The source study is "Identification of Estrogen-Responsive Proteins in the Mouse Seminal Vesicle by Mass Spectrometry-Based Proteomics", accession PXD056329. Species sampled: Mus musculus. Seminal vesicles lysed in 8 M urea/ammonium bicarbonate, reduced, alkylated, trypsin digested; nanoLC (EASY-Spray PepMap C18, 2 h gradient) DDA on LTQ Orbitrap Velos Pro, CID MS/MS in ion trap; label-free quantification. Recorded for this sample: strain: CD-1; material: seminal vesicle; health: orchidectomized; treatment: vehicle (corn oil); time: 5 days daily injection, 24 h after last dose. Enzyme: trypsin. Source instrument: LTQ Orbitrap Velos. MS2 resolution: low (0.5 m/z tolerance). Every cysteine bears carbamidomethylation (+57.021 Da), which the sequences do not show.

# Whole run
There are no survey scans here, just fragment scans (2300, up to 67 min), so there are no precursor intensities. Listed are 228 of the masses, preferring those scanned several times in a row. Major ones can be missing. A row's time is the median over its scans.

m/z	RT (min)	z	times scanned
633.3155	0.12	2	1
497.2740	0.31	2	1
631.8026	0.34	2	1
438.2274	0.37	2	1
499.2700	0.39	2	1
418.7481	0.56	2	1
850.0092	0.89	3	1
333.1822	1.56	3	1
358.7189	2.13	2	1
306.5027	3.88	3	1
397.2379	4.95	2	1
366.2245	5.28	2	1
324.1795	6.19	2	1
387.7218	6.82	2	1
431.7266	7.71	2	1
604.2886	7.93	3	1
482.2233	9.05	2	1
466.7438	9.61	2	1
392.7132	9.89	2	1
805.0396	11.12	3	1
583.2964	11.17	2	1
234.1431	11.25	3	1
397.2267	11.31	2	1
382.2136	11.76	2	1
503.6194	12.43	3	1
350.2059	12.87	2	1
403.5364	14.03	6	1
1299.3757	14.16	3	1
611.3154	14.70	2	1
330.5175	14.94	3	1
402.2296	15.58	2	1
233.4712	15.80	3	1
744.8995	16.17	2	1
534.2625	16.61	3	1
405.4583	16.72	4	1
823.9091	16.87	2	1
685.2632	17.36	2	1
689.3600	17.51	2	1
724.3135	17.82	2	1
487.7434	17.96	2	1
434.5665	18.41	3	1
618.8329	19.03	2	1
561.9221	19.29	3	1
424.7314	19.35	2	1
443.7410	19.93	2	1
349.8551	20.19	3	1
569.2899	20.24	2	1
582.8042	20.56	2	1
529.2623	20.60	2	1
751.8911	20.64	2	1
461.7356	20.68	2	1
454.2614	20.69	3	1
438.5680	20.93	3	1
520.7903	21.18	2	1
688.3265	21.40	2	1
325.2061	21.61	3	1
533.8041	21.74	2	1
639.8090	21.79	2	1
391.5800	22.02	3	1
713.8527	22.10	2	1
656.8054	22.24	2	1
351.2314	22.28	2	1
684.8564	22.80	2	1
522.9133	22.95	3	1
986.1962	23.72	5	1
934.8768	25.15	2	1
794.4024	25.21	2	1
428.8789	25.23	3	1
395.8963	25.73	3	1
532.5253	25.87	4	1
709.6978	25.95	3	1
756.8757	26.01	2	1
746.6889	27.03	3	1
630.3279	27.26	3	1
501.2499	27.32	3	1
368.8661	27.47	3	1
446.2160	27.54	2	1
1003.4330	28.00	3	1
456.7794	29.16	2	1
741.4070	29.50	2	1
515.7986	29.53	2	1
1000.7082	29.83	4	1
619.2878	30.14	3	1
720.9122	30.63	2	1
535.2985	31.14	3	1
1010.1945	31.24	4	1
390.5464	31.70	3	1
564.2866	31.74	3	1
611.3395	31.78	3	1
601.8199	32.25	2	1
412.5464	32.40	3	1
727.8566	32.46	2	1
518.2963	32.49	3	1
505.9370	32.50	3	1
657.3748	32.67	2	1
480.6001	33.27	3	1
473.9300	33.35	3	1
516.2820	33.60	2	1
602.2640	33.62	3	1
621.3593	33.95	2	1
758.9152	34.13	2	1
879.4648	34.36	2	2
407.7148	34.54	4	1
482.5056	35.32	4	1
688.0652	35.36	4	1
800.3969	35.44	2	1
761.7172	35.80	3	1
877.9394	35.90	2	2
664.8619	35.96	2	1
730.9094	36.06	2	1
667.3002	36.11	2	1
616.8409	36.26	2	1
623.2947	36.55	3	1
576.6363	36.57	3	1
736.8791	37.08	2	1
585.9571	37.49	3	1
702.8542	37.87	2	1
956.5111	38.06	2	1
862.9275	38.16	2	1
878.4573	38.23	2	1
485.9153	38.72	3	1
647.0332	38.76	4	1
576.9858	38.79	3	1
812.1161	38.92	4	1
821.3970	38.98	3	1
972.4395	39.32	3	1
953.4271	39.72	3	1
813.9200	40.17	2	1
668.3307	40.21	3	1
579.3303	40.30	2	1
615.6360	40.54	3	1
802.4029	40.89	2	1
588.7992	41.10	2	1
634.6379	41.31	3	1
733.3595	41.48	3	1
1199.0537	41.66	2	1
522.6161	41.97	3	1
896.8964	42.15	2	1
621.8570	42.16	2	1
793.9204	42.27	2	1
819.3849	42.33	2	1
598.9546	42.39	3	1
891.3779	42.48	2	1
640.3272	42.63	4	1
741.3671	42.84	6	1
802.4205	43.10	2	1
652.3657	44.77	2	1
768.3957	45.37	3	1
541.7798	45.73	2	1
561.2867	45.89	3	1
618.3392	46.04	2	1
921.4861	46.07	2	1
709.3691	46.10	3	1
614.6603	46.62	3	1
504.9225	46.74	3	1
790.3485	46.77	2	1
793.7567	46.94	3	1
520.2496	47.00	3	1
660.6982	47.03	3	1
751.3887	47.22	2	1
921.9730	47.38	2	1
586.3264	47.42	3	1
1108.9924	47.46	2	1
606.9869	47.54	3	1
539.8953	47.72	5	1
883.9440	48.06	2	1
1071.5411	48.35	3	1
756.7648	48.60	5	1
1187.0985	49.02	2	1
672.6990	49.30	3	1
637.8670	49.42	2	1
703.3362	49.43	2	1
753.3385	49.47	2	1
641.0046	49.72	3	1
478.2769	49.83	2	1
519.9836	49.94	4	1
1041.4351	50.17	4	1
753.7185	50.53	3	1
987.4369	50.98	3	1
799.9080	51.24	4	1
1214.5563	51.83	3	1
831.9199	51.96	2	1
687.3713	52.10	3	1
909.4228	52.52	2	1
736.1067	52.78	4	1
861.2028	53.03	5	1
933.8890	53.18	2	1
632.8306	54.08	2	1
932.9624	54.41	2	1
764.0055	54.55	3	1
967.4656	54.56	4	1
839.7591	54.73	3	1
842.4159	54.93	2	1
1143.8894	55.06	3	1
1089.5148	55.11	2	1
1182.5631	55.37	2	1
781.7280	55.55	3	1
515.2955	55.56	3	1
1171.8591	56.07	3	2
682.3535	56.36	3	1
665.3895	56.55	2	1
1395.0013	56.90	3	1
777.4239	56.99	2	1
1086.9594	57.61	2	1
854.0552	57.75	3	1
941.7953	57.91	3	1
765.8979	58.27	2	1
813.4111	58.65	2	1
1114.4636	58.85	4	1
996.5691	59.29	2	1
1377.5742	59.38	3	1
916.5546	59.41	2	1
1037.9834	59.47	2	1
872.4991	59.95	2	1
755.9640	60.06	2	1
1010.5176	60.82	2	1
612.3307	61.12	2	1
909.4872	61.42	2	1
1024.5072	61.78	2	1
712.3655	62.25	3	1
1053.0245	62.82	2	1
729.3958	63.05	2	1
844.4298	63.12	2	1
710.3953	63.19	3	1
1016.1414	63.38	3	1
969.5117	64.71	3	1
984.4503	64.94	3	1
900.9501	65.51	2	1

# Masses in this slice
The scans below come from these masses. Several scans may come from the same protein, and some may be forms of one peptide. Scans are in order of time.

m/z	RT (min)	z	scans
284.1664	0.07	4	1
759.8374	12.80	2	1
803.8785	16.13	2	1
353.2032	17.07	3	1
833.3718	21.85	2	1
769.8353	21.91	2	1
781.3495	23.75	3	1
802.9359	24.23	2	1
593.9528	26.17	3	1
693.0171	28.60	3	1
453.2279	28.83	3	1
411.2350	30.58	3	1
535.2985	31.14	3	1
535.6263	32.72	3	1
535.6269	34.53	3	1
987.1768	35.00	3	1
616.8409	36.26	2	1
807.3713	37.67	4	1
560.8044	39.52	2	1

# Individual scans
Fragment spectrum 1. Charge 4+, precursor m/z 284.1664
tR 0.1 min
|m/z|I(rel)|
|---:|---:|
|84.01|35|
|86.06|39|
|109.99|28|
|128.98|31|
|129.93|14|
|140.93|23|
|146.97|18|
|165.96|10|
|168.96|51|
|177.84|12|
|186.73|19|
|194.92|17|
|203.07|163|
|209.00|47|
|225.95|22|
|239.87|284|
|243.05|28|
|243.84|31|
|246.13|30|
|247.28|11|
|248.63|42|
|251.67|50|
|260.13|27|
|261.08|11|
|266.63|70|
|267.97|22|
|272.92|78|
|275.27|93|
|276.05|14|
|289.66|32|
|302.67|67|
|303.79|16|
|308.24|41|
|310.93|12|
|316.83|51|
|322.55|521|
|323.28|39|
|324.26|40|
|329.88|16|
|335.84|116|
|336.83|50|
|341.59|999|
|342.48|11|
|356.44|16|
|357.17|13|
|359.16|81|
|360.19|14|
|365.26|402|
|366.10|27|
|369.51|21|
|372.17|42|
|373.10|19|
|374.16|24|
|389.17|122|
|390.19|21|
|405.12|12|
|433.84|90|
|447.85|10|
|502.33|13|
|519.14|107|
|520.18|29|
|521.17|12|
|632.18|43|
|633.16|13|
Putative peptide: GHGHLTSLLAK
Estimated confidence: high
Other candidates: none in contention
From: Ubinuclein-1 (Ubn1, Q4G0F8)
Peak annotations:
m/z 86.06: imm L/I
m/z 109.99: imm H
m/z 128.98: y1-H2O
m/z 389.17: b4
m/z 390.19: b4 isotope
m/z 632.18: y6
m/z 633.16: y6 isotope

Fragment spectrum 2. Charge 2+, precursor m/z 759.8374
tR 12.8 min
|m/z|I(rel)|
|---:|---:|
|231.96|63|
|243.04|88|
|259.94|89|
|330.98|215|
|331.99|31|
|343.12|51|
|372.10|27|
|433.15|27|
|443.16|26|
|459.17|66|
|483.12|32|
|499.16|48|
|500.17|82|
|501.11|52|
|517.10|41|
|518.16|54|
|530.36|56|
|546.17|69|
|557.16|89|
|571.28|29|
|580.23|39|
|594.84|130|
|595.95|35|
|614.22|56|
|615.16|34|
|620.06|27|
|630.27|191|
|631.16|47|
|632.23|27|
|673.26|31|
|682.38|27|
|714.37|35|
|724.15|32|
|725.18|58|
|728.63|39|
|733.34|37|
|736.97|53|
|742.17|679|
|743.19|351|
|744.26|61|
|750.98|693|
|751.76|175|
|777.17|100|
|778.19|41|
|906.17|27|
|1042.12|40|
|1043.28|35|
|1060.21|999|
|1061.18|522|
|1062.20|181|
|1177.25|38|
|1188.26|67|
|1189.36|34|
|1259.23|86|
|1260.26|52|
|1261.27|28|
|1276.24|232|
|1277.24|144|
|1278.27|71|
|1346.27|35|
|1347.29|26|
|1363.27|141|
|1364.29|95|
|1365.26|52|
Putative peptide: CVAKPGESCSTVSH
Estimated confidence: very high
Other candidates: none in contention
From: Prostate and testis expressed protein 4 (Pate4, Q09098)
Peak annotations:
m/z 231.96: a2
m/z 243.04: y2
m/z 259.94: b2
m/z 330.98: b3
m/z 443.16: y4
m/z 459.17: b4
m/z 594.84: y11^2+
m/z 630.27: y12^2+
m/z 724.15: b7-H2O
m/z 725.18: b7-NH3
m/z 742.17: b7
m/z 743.19: b7 isotope
m/z 750.98: p-H2O^2+
m/z 777.17: y7
m/z 778.19: y7 isotope
m/z 906.17: y8
m/z 1042.12: y10-H2O
m/z 1060.21: y10
m/z 1061.18: y10 isotope
m/z 1177.25: b11
m/z 1188.26: y11
m/z 1189.36: y11 isotope
m/z 1259.23: y12 or b12-NH3
m/z 1276.24: b12
m/z 1277.24: b12 isotope
m/z 1346.27: b13-NH3
m/z 1347.29: b13-NH3 isotope
m/z 1363.27: b13
m/z 1364.29: b13 isotope

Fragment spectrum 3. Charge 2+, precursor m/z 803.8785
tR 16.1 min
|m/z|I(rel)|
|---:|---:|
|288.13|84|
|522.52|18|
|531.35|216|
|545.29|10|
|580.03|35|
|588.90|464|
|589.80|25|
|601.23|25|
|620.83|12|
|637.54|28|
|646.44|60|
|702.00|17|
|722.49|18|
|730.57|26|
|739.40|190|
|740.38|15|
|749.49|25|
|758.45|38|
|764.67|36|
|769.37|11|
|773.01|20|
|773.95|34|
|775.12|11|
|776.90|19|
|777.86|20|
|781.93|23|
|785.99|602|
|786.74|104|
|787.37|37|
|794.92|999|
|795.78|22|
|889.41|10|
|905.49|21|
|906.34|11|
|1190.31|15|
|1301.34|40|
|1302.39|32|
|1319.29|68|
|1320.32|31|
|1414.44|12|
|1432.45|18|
Putative peptide: EGEDDRTVCKEIR
Estimated confidence: very high
Other candidates: none in contention
From: Clusterin (Clu, Q06890)
Peak annotations:
m/z 288.13: y2 or a3
m/z 531.35: y8^2+
m/z 545.29: y4
m/z 588.90: y9^2+
m/z 646.44: y10^2+
m/z 739.40: y12^2+
m/z 787.37: y6-NH3
m/z 794.92: p-H2O^2+
m/z 905.49: y7
m/z 906.34: y7 isotope
m/z 1301.34: b11-H2O
m/z 1319.29: b11
m/z 1320.32: b11 isotope

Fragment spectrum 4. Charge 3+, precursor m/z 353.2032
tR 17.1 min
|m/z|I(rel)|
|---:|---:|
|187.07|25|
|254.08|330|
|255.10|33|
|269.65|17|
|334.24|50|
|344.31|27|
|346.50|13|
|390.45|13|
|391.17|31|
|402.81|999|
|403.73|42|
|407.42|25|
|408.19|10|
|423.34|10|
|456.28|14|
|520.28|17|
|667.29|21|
Putative peptide: RPHFLYPK
Estimated confidence: very high
Other candidates: none in contention
From: Clusterin (Clu, Q06890)
Peak annotations:
m/z 254.08: b2
m/z 334.24: y5^2+
m/z 391.17: b3
m/z 402.81: y6^2+
m/z 667.29: y5

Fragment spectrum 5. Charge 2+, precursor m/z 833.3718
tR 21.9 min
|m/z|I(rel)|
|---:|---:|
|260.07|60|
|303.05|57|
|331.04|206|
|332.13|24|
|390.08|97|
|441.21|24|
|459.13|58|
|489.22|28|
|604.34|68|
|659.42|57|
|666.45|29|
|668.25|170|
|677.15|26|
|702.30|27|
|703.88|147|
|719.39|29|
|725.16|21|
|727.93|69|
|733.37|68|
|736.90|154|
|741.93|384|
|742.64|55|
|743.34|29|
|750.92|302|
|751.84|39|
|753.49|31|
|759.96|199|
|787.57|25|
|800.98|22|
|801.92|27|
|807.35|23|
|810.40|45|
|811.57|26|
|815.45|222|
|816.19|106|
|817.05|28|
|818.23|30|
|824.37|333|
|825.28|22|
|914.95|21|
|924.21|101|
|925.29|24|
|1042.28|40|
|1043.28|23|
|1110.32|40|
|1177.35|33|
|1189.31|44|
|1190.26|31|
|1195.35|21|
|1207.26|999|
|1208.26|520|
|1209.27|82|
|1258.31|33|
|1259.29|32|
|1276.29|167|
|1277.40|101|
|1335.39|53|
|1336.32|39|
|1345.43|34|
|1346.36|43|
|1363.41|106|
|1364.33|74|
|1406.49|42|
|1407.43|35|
Against scan 2, the neutral mass is about 147.07 Da heavier. Recurring here: that scan's b2, b3, b4, b11, b12 and b13. Moved by the same mass, divided by the ion's charge: scan 2's y2 to 390.08 (y3 here), y7 to 924.21 (y8 here), y10 to 1207.26 (y11 here), y11^2+ to 668.25 (y12^2+ here), y12^2+ to 703.88 (y13^2+ here).
Putative peptide: CVAKPGESCSTVSHF
Estimated confidence: very high
Other candidates: none in contention
From: Prostate and testis expressed protein 4 (Pate4, Q09098)
Peak annotations:
m/z 260.07: b2
m/z 331.04: b3
m/z 390.08: y3
m/z 441.21: b4-H2O
m/z 459.13: b4
m/z 489.22: y4
m/z 604.34: y11^2+
m/z 668.25: y12^2+
m/z 677.15: y6
m/z 703.88: y13^2+
m/z 725.16: b7-NH3
m/z 741.93: b7 or b14-H2O^2+
m/z 750.92: b14^2+
m/z 824.37: p-H2O^2+
m/z 924.21: y8
m/z 925.29: y8 isotope
m/z 1110.32: y10
m/z 1177.35: b11
m/z 1189.31: y11-H2O
m/z 1190.26: y11-H2O isotope
m/z 1207.26: y11
m/z 1208.26: y11 isotope
m/z 1258.31: b12-H2O
m/z 1276.29: b12
m/z 1277.40: b12 isotope
m/z 1345.43: b13-H2O
m/z 1346.36: b13-NH3
m/z 1363.41: b13
m/z 1364.33: b13 isotope
m/z 1406.49: y13
m/z 1407.43: y13 isotope

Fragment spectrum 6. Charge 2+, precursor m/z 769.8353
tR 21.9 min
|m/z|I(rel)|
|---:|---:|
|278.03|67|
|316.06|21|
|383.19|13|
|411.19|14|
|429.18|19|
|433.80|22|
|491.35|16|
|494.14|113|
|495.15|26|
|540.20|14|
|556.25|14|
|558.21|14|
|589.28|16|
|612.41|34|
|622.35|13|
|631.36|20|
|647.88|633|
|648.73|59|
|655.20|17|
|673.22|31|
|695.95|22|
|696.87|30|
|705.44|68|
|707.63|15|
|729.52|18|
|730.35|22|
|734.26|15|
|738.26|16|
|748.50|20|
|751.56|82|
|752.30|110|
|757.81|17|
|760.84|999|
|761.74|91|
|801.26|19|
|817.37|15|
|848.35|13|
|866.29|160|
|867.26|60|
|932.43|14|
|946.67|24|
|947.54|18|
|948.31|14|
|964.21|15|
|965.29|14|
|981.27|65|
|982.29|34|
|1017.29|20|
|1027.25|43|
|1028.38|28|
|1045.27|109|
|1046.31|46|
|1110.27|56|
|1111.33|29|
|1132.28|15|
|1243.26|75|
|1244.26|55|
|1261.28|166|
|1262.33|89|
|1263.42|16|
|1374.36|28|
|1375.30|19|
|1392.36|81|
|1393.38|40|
Putative peptide: EDALEDTRDSEMK
Estimated confidence: very high
Other candidates: none in contention
From: Clusterin (Clu, Q06890)
Peak annotations:
m/z 278.03: y2
m/z 316.06: b3
m/z 433.80: y7^2+
m/z 494.14: y4
m/z 495.15: y4 isotope
m/z 612.41: y10^2+
m/z 647.88: y11^2+
m/z 673.22: b6
m/z 705.44: y12^2+
m/z 760.84: p-H2O^2+
m/z 866.29: y7
m/z 867.26: y7 isotope
m/z 981.27: y8
m/z 982.29: y8 isotope
m/z 1027.25: b9-H2O
m/z 1045.27: b9
m/z 1046.31: b9 isotope
m/z 1110.27: y9
m/z 1111.33: y9 isotope
m/z 1243.26: b11-H2O
m/z 1261.28: b11
m/z 1262.33: b11 isotope
m/z 1374.36: b12-H2O
m/z 1392.36: b12
m/z 1393.38: b12 isotope

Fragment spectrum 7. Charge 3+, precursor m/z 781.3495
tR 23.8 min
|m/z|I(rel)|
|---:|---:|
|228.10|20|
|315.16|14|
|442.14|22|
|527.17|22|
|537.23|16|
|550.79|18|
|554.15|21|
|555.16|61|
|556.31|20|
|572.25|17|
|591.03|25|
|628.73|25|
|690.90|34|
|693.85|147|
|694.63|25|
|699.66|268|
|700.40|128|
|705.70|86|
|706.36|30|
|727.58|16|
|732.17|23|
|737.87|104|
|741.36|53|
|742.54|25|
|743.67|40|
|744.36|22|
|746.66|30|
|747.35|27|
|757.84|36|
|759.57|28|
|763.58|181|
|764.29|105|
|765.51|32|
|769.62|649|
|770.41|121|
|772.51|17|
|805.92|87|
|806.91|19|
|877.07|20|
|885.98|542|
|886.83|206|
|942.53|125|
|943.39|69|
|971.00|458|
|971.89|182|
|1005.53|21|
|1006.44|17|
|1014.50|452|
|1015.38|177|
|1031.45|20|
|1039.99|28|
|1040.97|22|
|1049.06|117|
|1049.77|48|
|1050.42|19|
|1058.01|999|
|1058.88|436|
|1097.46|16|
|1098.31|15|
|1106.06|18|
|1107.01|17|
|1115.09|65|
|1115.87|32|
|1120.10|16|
Putative peptide: LNSSGICETAETSCEATNNRK
Estimated confidence: very high
Other candidates: none in contention
From: Prostate and testis expressed protein 14 (Pate14, Q3UN54)
Peak annotations:
m/z 228.10: b2
m/z 442.14: b5-NH3
m/z 690.90: y12^2+
m/z 705.70: y19^3+
m/z 737.87: y20-H2O^3+
m/z 741.36: y13^2+
m/z 805.92: y14^2+
m/z 885.98: y15^2+
m/z 942.53: y16^2+
m/z 971.00: y17^2+
m/z 1014.50: y18^2+
m/z 1049.06: y19-H2O^2+
m/z 1058.01: y19^2+
m/z 1115.09: y20^2+

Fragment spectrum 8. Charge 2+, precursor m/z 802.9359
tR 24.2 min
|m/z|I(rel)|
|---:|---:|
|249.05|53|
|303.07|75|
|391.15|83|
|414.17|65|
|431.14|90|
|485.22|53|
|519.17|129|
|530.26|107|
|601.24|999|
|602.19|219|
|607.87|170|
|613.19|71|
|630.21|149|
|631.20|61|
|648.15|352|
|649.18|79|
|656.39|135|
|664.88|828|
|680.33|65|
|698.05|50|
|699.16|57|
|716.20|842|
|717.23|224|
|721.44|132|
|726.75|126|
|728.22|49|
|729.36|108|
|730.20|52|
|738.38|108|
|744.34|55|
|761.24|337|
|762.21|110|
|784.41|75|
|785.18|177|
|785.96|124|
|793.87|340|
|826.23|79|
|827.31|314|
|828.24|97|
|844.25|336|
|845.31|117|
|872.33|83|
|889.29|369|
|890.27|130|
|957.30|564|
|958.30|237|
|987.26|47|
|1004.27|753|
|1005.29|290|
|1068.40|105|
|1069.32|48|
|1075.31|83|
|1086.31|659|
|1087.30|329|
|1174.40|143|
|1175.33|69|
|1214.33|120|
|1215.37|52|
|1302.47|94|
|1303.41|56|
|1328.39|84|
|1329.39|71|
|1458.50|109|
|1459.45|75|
Putative peptide: YINKEIQN(deam)AVQGVK
Estimated confidence: very high
Other candidates: none in contention
From: Clusterin (Clu, Q06890)
Peak annotations:
m/z 249.05: a2
m/z 303.07: y3
m/z 391.15: b3
m/z 431.14: y4
m/z 519.17: b4
m/z 530.26: y5
m/z 601.24: y6
m/z 602.19: y6 isotope
m/z 607.87: y11^2+
m/z 630.21: b5-H2O
m/z 648.15: b5
m/z 649.18: b5 isotope
m/z 664.88: y12^2+
m/z 680.33: b12^2+
m/z 699.16: y7-NH3
m/z 716.20: y7
m/z 717.23: y7 isotope
m/z 721.44: y13^2+
m/z 744.34: b6-NH3
m/z 761.24: b6
m/z 762.21: b6 isotope
m/z 793.87: p-H2O^2+
m/z 826.23: y8-H2O
m/z 844.25: y8
m/z 845.31: y8 isotope
m/z 872.33: b7-NH3
m/z 889.29: b7
m/z 890.27: b7 isotope
m/z 957.30: y9
m/z 958.30: y9 isotope
m/z 987.26: b8-NH3
m/z 1004.27: b8
m/z 1005.29: b8 isotope
m/z 1068.40: y10-H2O
m/z 1075.31: b9
m/z 1086.31: y10
m/z 1087.30: y10 isotope
m/z 1174.40: b10
m/z 1175.33: b10 isotope
m/z 1302.47: b11
m/z 1303.41: b11 isotope
m/z 1458.50: b13
m/z 1459.45: b13 isotope

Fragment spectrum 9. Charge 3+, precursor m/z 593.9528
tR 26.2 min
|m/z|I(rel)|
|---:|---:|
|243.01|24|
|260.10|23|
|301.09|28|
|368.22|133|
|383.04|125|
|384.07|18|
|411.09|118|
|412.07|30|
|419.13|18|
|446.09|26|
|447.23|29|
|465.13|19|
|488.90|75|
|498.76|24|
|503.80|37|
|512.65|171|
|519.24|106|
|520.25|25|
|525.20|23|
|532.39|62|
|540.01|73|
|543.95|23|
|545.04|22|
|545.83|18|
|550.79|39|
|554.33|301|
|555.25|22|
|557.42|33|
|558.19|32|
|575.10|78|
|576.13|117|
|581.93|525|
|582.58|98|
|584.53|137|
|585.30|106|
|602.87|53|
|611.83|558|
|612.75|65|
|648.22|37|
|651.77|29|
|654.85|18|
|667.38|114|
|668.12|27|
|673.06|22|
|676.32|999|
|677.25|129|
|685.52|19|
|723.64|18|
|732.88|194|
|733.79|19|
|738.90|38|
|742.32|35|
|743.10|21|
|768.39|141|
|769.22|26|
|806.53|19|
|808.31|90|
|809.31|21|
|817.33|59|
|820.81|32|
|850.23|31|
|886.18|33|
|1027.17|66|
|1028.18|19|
Relative to scan 6, the neutral mass is about 241.18 Da heavier. Shifted by that mass, divided by the ion's charge: scan 6's y2 to 519.24 (y4 here), y7^2+ to 554.33 (y9^2+ here), y10^2+ to 732.88 (y12^2+ here), y11^2+ to 768.39 (y13^2+ here).
Putative peptide: EDALEDTRDSEMKLK
Estimated confidence: very high
Other candidates: none in contention
From: Clusterin (Clu, Q06890)
Peak annotations:
m/z 368.22: y6^2+
m/z 411.09: b4-H2O
m/z 412.07: b4-H2O isotope
m/z 503.80: y8^2+
m/z 512.65: y13^3+
m/z 519.24: y4
m/z 520.25: y4 isotope
m/z 554.33: y9^2+
m/z 611.83: y10^2+
m/z 667.38: y11-H2O^2+
m/z 676.32: y11^2+
m/z 732.88: y12^2+
m/z 768.39: y13^2+
m/z 808.31: b14-H2O^2+

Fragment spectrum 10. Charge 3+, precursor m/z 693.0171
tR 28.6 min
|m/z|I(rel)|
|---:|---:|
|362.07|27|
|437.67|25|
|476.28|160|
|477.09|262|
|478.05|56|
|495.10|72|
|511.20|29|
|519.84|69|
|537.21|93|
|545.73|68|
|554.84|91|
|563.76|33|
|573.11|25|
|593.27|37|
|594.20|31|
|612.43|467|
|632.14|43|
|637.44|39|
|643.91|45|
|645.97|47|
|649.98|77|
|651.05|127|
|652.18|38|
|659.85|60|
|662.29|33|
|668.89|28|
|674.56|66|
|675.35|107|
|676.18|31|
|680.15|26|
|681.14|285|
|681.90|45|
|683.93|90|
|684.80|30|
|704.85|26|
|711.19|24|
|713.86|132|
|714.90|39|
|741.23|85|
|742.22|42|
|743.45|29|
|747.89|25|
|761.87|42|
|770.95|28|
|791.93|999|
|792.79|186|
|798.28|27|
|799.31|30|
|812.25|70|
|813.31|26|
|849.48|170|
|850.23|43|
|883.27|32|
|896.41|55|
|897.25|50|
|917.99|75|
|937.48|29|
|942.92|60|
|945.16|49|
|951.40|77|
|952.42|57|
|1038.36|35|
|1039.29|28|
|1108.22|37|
Putative peptide: ELHDPHYFSPIGFPHKR
Estimated confidence: very high
Other candidates: none in contention
From: Clusterin (Clu, Q06890)
Peak annotations:
m/z 362.07: b3-H2O
m/z 476.28: y8^2+
m/z 477.09: b4-H2O
m/z 478.05: b4-H2O isotope
m/z 495.10: b4
m/z 537.21: y4
m/z 554.84: b9-H2O^2+
m/z 563.76: b9^2+
m/z 593.27: y10^2+
m/z 612.43: b10^2+ or y15^3+
m/z 675.35: y11^2+
m/z 711.19: b6-H2O
m/z 741.23: y6
m/z 742.22: y6 isotope
m/z 791.93: y13^2+
m/z 849.48: y14^2+
m/z 917.99: y15^2+
m/z 951.40: y8
m/z 952.42: y8 isotope
m/z 1038.36: y9

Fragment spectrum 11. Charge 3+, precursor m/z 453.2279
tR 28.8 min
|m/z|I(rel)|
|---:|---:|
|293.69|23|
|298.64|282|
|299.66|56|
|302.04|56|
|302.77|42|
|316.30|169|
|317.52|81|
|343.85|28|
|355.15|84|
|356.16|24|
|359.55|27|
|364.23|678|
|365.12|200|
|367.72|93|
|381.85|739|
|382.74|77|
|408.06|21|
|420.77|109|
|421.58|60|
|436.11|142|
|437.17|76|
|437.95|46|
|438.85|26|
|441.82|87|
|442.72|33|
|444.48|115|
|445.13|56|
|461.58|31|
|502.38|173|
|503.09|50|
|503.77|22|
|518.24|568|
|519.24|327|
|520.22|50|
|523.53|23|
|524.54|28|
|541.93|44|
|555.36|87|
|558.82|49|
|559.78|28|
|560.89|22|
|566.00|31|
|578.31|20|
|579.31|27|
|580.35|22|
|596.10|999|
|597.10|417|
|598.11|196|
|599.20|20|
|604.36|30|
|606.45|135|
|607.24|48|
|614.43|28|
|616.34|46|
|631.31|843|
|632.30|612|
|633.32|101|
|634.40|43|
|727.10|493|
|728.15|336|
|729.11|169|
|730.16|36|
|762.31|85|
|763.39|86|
Putative peptide: KLIYIMCCEK
Estimated confidence: very high
Other candidates: none in contention
From: Prostate and testis expressed protein 4 (Pate4, Q09098)
Peak annotations:
m/z 298.64: y4^2+
m/z 316.30: b5^2+
m/z 355.15: b3
m/z 356.16: b3 isotope
m/z 364.23: y5^2+
m/z 381.85: b6^2+
m/z 420.77: y6^2+
m/z 436.11: y3
m/z 502.38: y7^2+
m/z 518.24: b4
m/z 596.10: y4
m/z 597.10: y4 isotope
m/z 606.45: b9^2+ or y9-H2O^2+
m/z 631.31: b5
m/z 727.10: y5
m/z 762.31: b6

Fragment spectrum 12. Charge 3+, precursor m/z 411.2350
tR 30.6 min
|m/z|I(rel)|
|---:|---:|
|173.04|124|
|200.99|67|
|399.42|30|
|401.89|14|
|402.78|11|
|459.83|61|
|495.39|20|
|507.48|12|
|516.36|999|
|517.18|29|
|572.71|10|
Putative peptide: SLLNSLEEAKK
Estimated confidence: high
Other candidates: none in contention
From: Clusterin (Clu, Q06890)
Peak annotations:
m/z 173.04: a2
m/z 200.99: b2
m/z 459.83: y8^2+
m/z 516.36: y9^2+

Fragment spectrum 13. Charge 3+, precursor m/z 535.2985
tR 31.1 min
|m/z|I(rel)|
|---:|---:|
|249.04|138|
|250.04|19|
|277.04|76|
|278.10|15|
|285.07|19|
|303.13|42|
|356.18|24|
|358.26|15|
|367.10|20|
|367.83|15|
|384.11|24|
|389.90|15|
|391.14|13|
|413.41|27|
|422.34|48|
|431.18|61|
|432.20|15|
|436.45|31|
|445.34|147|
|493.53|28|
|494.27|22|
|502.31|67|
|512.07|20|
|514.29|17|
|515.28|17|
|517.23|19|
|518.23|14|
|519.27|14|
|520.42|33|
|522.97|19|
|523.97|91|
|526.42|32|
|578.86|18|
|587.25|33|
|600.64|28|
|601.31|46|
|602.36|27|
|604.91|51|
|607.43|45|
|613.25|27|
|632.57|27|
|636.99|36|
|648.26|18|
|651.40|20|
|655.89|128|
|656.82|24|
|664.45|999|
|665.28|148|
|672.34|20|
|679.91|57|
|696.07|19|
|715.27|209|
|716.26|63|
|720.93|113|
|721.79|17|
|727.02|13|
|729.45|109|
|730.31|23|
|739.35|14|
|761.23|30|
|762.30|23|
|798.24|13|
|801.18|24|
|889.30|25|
Against scan 8, this peptide measures about 0.98 Da lighter. Recurring here: that scan's b7, b12^2+, y3, y4, y6, y11^2+ and y12^2+.
Putative peptide: YINKEIQNAVQGVK
Estimated confidence: very high
Other candidates: none in contention
From: Clusterin (Clu, Q06890)
Peak annotations:
m/z 249.04: a2
m/z 277.04: b2
m/z 303.13: y3
m/z 422.34: y8^2+
m/z 431.18: y4
m/z 432.20: y4 isotope
m/z 445.34: b7^2+
m/z 587.25: b10^2+
m/z 601.31: y6
m/z 607.43: y11^2+
m/z 664.45: y12^2+
m/z 679.91: b12^2+
m/z 715.27: y7
m/z 716.26: y7 isotope
m/z 720.93: y13^2+
m/z 729.45: b13^2+
m/z 889.30: b7

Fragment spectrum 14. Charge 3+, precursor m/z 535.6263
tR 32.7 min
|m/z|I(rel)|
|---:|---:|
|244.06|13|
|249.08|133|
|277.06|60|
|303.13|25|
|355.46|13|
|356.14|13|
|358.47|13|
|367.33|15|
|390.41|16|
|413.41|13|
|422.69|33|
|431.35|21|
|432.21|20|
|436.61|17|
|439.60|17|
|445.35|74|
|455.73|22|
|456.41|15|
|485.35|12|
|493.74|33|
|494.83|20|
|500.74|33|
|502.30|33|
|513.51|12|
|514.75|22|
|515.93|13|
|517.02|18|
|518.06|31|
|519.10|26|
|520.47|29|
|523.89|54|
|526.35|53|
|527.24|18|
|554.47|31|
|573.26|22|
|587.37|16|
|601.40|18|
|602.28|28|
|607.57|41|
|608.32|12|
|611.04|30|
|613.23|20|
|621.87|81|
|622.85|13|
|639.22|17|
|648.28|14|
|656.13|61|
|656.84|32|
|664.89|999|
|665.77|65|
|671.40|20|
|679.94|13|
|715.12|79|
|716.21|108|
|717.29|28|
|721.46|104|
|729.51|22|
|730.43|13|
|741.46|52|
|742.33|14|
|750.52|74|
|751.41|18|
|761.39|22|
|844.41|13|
Same neutral mass as scan 8, in a different charge state, but 8 min later. A modification may sit on another residue here, which would move the fragments between the two sites. The peaks in common include scan 8's b6, y3, y7 and y12^2+.
Putative peptide: YINKEIQNAVQ(deam)GVK
Estimated confidence: low
Other candidates: YINKEIQN(deam)AVQGVK (low)
These differ only in where the modification sits.
From: Clusterin (Clu, Q06890)
Peak annotations for the first candidate:
m/z 249.08: a2
m/z 277.06: b2
m/z 303.13: y3
m/z 422.69: y8^2+
m/z 445.35: b7^2+
m/z 602.28: y6
m/z 664.89: y12^2+
m/z 716.21: y7
m/z 717.29: y7 isotope
m/z 761.39: b6

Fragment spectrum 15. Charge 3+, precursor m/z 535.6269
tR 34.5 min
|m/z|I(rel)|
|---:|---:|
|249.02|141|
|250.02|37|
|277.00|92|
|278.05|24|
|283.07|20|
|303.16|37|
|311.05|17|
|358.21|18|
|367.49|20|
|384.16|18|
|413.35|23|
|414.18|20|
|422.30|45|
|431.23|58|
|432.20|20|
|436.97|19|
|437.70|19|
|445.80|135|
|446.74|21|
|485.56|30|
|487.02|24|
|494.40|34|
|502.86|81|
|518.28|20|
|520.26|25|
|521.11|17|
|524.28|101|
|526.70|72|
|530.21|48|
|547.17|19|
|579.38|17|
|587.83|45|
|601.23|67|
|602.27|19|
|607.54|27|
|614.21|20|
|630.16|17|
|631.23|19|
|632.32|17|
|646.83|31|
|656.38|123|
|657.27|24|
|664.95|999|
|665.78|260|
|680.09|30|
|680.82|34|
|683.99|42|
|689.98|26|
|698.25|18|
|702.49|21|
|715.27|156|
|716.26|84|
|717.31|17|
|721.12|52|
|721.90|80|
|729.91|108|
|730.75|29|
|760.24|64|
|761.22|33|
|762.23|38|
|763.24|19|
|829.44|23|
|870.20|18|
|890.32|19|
Same neutral mass as scan 8, in a different charge state, but 10 min later. A modification may sit on another residue here, which would move the fragments between the two sites. Shared peaks include that scan's y3, y4, y5, y6, y12^2+ and y13^2+.
Putative peptide: YIN(deam)KEIQNAVQGVK
Estimated confidence: very high
Other candidates: none in contention
From: Clusterin (Clu, Q06890)
Peak annotations:
m/z 249.02: a2
m/z 277.00: b2
m/z 303.16: y3
m/z 422.30: y8^2+
m/z 431.23: y4
m/z 432.20: y4 isotope
m/z 445.80: b7^2+
m/z 502.86: b8^2+
m/z 520.26: b4
m/z 530.21: y5
m/z 587.83: b10^2+
m/z 601.23: y6
m/z 602.27: y6 isotope
m/z 664.95: y12^2+
m/z 715.27: y7
m/z 716.26: y7 isotope
m/z 721.90: y13^2+
m/z 729.91: b13^2+
m/z 762.23: b6
m/z 763.24: b6 isotope
m/z 890.32: b7

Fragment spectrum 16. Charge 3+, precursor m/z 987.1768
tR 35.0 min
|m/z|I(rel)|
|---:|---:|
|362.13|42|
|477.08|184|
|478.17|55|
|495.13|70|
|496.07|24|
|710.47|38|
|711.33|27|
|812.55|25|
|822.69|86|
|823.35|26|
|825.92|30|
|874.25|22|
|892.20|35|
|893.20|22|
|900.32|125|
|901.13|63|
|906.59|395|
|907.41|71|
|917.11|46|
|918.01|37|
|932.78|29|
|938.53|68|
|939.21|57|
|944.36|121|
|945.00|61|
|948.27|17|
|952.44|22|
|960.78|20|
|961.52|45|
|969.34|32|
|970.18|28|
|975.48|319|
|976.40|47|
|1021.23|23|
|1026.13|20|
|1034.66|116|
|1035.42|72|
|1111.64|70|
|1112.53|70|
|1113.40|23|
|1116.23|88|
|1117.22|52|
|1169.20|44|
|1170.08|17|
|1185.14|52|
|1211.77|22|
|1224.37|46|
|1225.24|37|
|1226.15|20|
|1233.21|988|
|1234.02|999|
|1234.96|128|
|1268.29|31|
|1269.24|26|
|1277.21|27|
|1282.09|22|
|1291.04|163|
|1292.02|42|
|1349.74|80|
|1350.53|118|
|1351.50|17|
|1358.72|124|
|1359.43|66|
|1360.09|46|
Compared with scan 10, the neutral mass is about 882.48 Da heavier. Recurring here: scan 10's b4. Shifted by that mass, divided by the ion's charge: that scan's y10^2+ to 1034.66 (y17^2+ here), y11^2+ to 1116.23 (y18^2+ here), y13^2+ to 1233.21 (y20^2+ here), y14^2+ to 1291.04 (y21^2+ here), y15^2+ to 1359.43 (y22^2+ here).
Putative peptide: ELHDPHYFSPIGFPHKRPHFLYPK
Estimated confidence: very high
Other candidates: none in contention
From: Clusterin (Clu, Q06890)
Peak annotations:
m/z 362.13: b3-H2O
m/z 477.08: b4-H2O
m/z 478.17: b4-H2O isotope
m/z 495.13: b4
m/z 496.07: b4 isotope
m/z 812.55: y13^2+
m/z 822.69: y20^3+
m/z 906.59: y22^3+ or b22^3+
m/z 944.36: y23^3+
m/z 1034.66: y17^2+
m/z 1116.23: y18^2+
m/z 1233.21: y20^2+
m/z 1277.21: b21^2+
m/z 1291.04: y21^2+
m/z 1358.72: b22^2+
m/z 1359.43: y22^2+

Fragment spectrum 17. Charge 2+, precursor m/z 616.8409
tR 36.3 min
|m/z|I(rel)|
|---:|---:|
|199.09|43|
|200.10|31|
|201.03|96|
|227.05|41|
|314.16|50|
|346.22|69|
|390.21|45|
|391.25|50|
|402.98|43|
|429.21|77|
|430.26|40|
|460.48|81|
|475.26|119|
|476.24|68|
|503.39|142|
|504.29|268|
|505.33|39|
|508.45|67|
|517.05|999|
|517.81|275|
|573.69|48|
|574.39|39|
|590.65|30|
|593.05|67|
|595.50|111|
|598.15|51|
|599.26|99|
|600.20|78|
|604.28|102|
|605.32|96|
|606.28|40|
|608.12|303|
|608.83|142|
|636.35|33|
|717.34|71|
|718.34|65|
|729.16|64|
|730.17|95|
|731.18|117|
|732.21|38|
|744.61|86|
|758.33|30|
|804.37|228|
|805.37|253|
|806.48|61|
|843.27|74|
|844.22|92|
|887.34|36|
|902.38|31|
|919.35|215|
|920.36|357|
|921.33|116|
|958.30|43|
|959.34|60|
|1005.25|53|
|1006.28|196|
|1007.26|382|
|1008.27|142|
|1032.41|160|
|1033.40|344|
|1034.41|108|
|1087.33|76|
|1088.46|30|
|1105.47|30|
Putative peptide: SLLN(deam)SLEEAKK
Estimated confidence: very high
Other candidates: none in contention
From: Clusterin (Clu, Q06890)
Peak annotations:
m/z 201.03: b2
m/z 314.16: b3
m/z 346.22: y3
m/z 429.21: b4
m/z 460.48: y8^2+
m/z 475.26: y4
m/z 517.05: y9^2+
m/z 604.28: y5
m/z 608.12: p-H2O^2+
m/z 717.34: y6
m/z 758.33: b7
m/z 804.37: y7
m/z 887.34: b8
m/z 902.38: y8-NH3
m/z 919.35: y8
m/z 958.30: b9
m/z 1032.41: y9

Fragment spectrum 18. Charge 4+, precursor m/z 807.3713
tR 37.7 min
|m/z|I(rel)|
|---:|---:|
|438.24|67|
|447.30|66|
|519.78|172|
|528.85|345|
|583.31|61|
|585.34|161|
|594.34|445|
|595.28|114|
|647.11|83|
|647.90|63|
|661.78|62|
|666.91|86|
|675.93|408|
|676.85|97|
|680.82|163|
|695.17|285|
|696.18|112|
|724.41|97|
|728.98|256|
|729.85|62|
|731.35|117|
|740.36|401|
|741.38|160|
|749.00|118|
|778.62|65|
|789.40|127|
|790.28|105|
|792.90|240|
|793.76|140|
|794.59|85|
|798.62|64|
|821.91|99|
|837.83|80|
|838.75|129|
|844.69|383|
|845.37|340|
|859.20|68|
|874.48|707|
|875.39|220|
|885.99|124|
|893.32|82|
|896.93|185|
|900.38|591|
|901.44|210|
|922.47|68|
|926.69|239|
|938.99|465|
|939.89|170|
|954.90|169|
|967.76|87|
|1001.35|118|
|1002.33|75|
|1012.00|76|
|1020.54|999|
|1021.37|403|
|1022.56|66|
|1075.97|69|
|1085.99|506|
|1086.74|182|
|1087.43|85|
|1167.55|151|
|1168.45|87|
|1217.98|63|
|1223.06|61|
Putative peptide: GHRDTGAPTYMYEYQYYPSFSSPQRPK
Estimated confidence: high
Other candidates: none in contention
From: Carboxylesterase 1F (Ces1f, Q91WU0)
Peak annotations:
m/z 447.30: b9^2+
m/z 528.85: b10^2+
m/z 583.31: y14^3+
m/z 594.34: b11^2+
m/z 675.93: b12^2+
m/z 680.82: y16^3+
m/z 728.98: y12^2+
m/z 731.35: b13-H2O^2+
m/z 740.36: b13^2+
m/z 792.90: y13^2+
m/z 821.91: b14^2+
m/z 844.69: y20^3+
m/z 874.48: y14^2+
m/z 885.99: b15^2+
m/z 893.32: b9
m/z 900.38: b23^3+
m/z 938.99: y15^2+
m/z 967.76: b16^2+
m/z 1020.54: y16^2+
m/z 1085.99: y17^2+
m/z 1167.55: y18^2+
m/z 1217.98: y19^2+

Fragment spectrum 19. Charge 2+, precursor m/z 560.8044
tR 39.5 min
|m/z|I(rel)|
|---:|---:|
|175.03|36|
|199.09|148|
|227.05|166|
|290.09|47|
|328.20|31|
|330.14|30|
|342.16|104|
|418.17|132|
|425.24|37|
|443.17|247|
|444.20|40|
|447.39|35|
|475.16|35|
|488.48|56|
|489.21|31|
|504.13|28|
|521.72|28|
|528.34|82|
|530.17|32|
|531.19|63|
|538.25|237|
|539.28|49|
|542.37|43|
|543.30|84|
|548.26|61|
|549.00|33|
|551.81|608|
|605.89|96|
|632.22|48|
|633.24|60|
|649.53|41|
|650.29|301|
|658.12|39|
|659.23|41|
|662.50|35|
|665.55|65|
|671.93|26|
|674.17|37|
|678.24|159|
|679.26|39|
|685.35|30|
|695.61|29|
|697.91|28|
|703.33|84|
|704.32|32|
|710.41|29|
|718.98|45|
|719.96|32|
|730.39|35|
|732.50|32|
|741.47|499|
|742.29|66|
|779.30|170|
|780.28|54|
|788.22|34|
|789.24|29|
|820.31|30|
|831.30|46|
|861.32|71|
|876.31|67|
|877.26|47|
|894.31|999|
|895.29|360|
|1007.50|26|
Putative peptide: IIDTLFQDR
Estimated confidence: very high
Other candidates: none in contention
From: Clusterin (Clu, Q06890)
Peak annotations:
m/z 175.03: y1
m/z 199.09: a2
m/z 227.05: b2
m/z 290.09: y2
m/z 342.16: b3
m/z 418.17: y3
m/z 425.24: b4-H2O
m/z 443.17: b4
m/z 444.20: b4 isotope
m/z 528.34: a5
m/z 538.25: b5-H2O
m/z 539.28: b5-H2O isotope
m/z 548.26: y4-NH3
m/z 551.81: p-H2O^2+
m/z 678.24: y5
m/z 679.26: y5 isotope
m/z 685.35: b6-H2O
m/z 703.33: b6
m/z 704.32: b6 isotope
m/z 779.30: y6
m/z 780.28: y6 isotope
m/z 831.30: b7
m/z 876.31: y7-H2O
m/z 894.31: y7
m/z 895.29: y7 isotope
m/z 1007.50: y8

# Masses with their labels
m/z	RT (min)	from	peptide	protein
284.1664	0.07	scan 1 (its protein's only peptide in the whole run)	GHGHLTSLLAK	Ubn1 (rests on one peptide)
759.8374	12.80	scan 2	CVAKPGESCSTVSH	Pate4
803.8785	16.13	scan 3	EGEDDRTVCKEIR	Clu
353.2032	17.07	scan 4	RPHFLYPK	Clu
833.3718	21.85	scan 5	CVAKPGESCSTVSHF	Pate4
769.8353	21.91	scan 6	EDALEDTRDSEMK	Clu
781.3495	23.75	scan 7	LNSSGICETAETSCEATNNRK	Pate14
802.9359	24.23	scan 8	YINKEIQN(deam)AVQGVK	Clu
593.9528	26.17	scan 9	EDALEDTRDSEMKLK	Clu
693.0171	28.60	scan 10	ELHDPHYFSPIGFPHKR	Clu
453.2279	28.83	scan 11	KLIYIMCCEK	Pate4
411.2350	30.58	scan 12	SLLNSLEEAKK	Clu
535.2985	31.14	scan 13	YINKEIQNAVQGVK	Clu
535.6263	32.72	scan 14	YINKEIQNAVQ(deam)GVK (site uncertain)	Clu
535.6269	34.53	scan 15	YIN(deam)KEIQNAVQGVK	Clu
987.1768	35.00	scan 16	ELHDPHYFSPIGFPHKRPHFLYPK	Clu
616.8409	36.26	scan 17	SLLN(deam)SLEEAKK	Clu
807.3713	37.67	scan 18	GHRDTGAPTYMYEYQYYPSFSSPQRPK	Ces1f
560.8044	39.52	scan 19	IIDTLFQDR	Clu

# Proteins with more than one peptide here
- Scans 2, 5 and 11: 3 peptides of Prostate and testis expressed protein 4 (Pate4, Q09098). These scans cover residues 44-58 and 84-93 of its 99 residues.
- Scans 3, 4, 6, 8, 9, 10, 12, 13, 14, 15, 16, 17 and 19: 9 peptides of Clusterin (Clu, Q06890). These scans cover residues 40-53, 68-78, 81-95, 185-193, 198-221 and 276-288 of its 448 residues.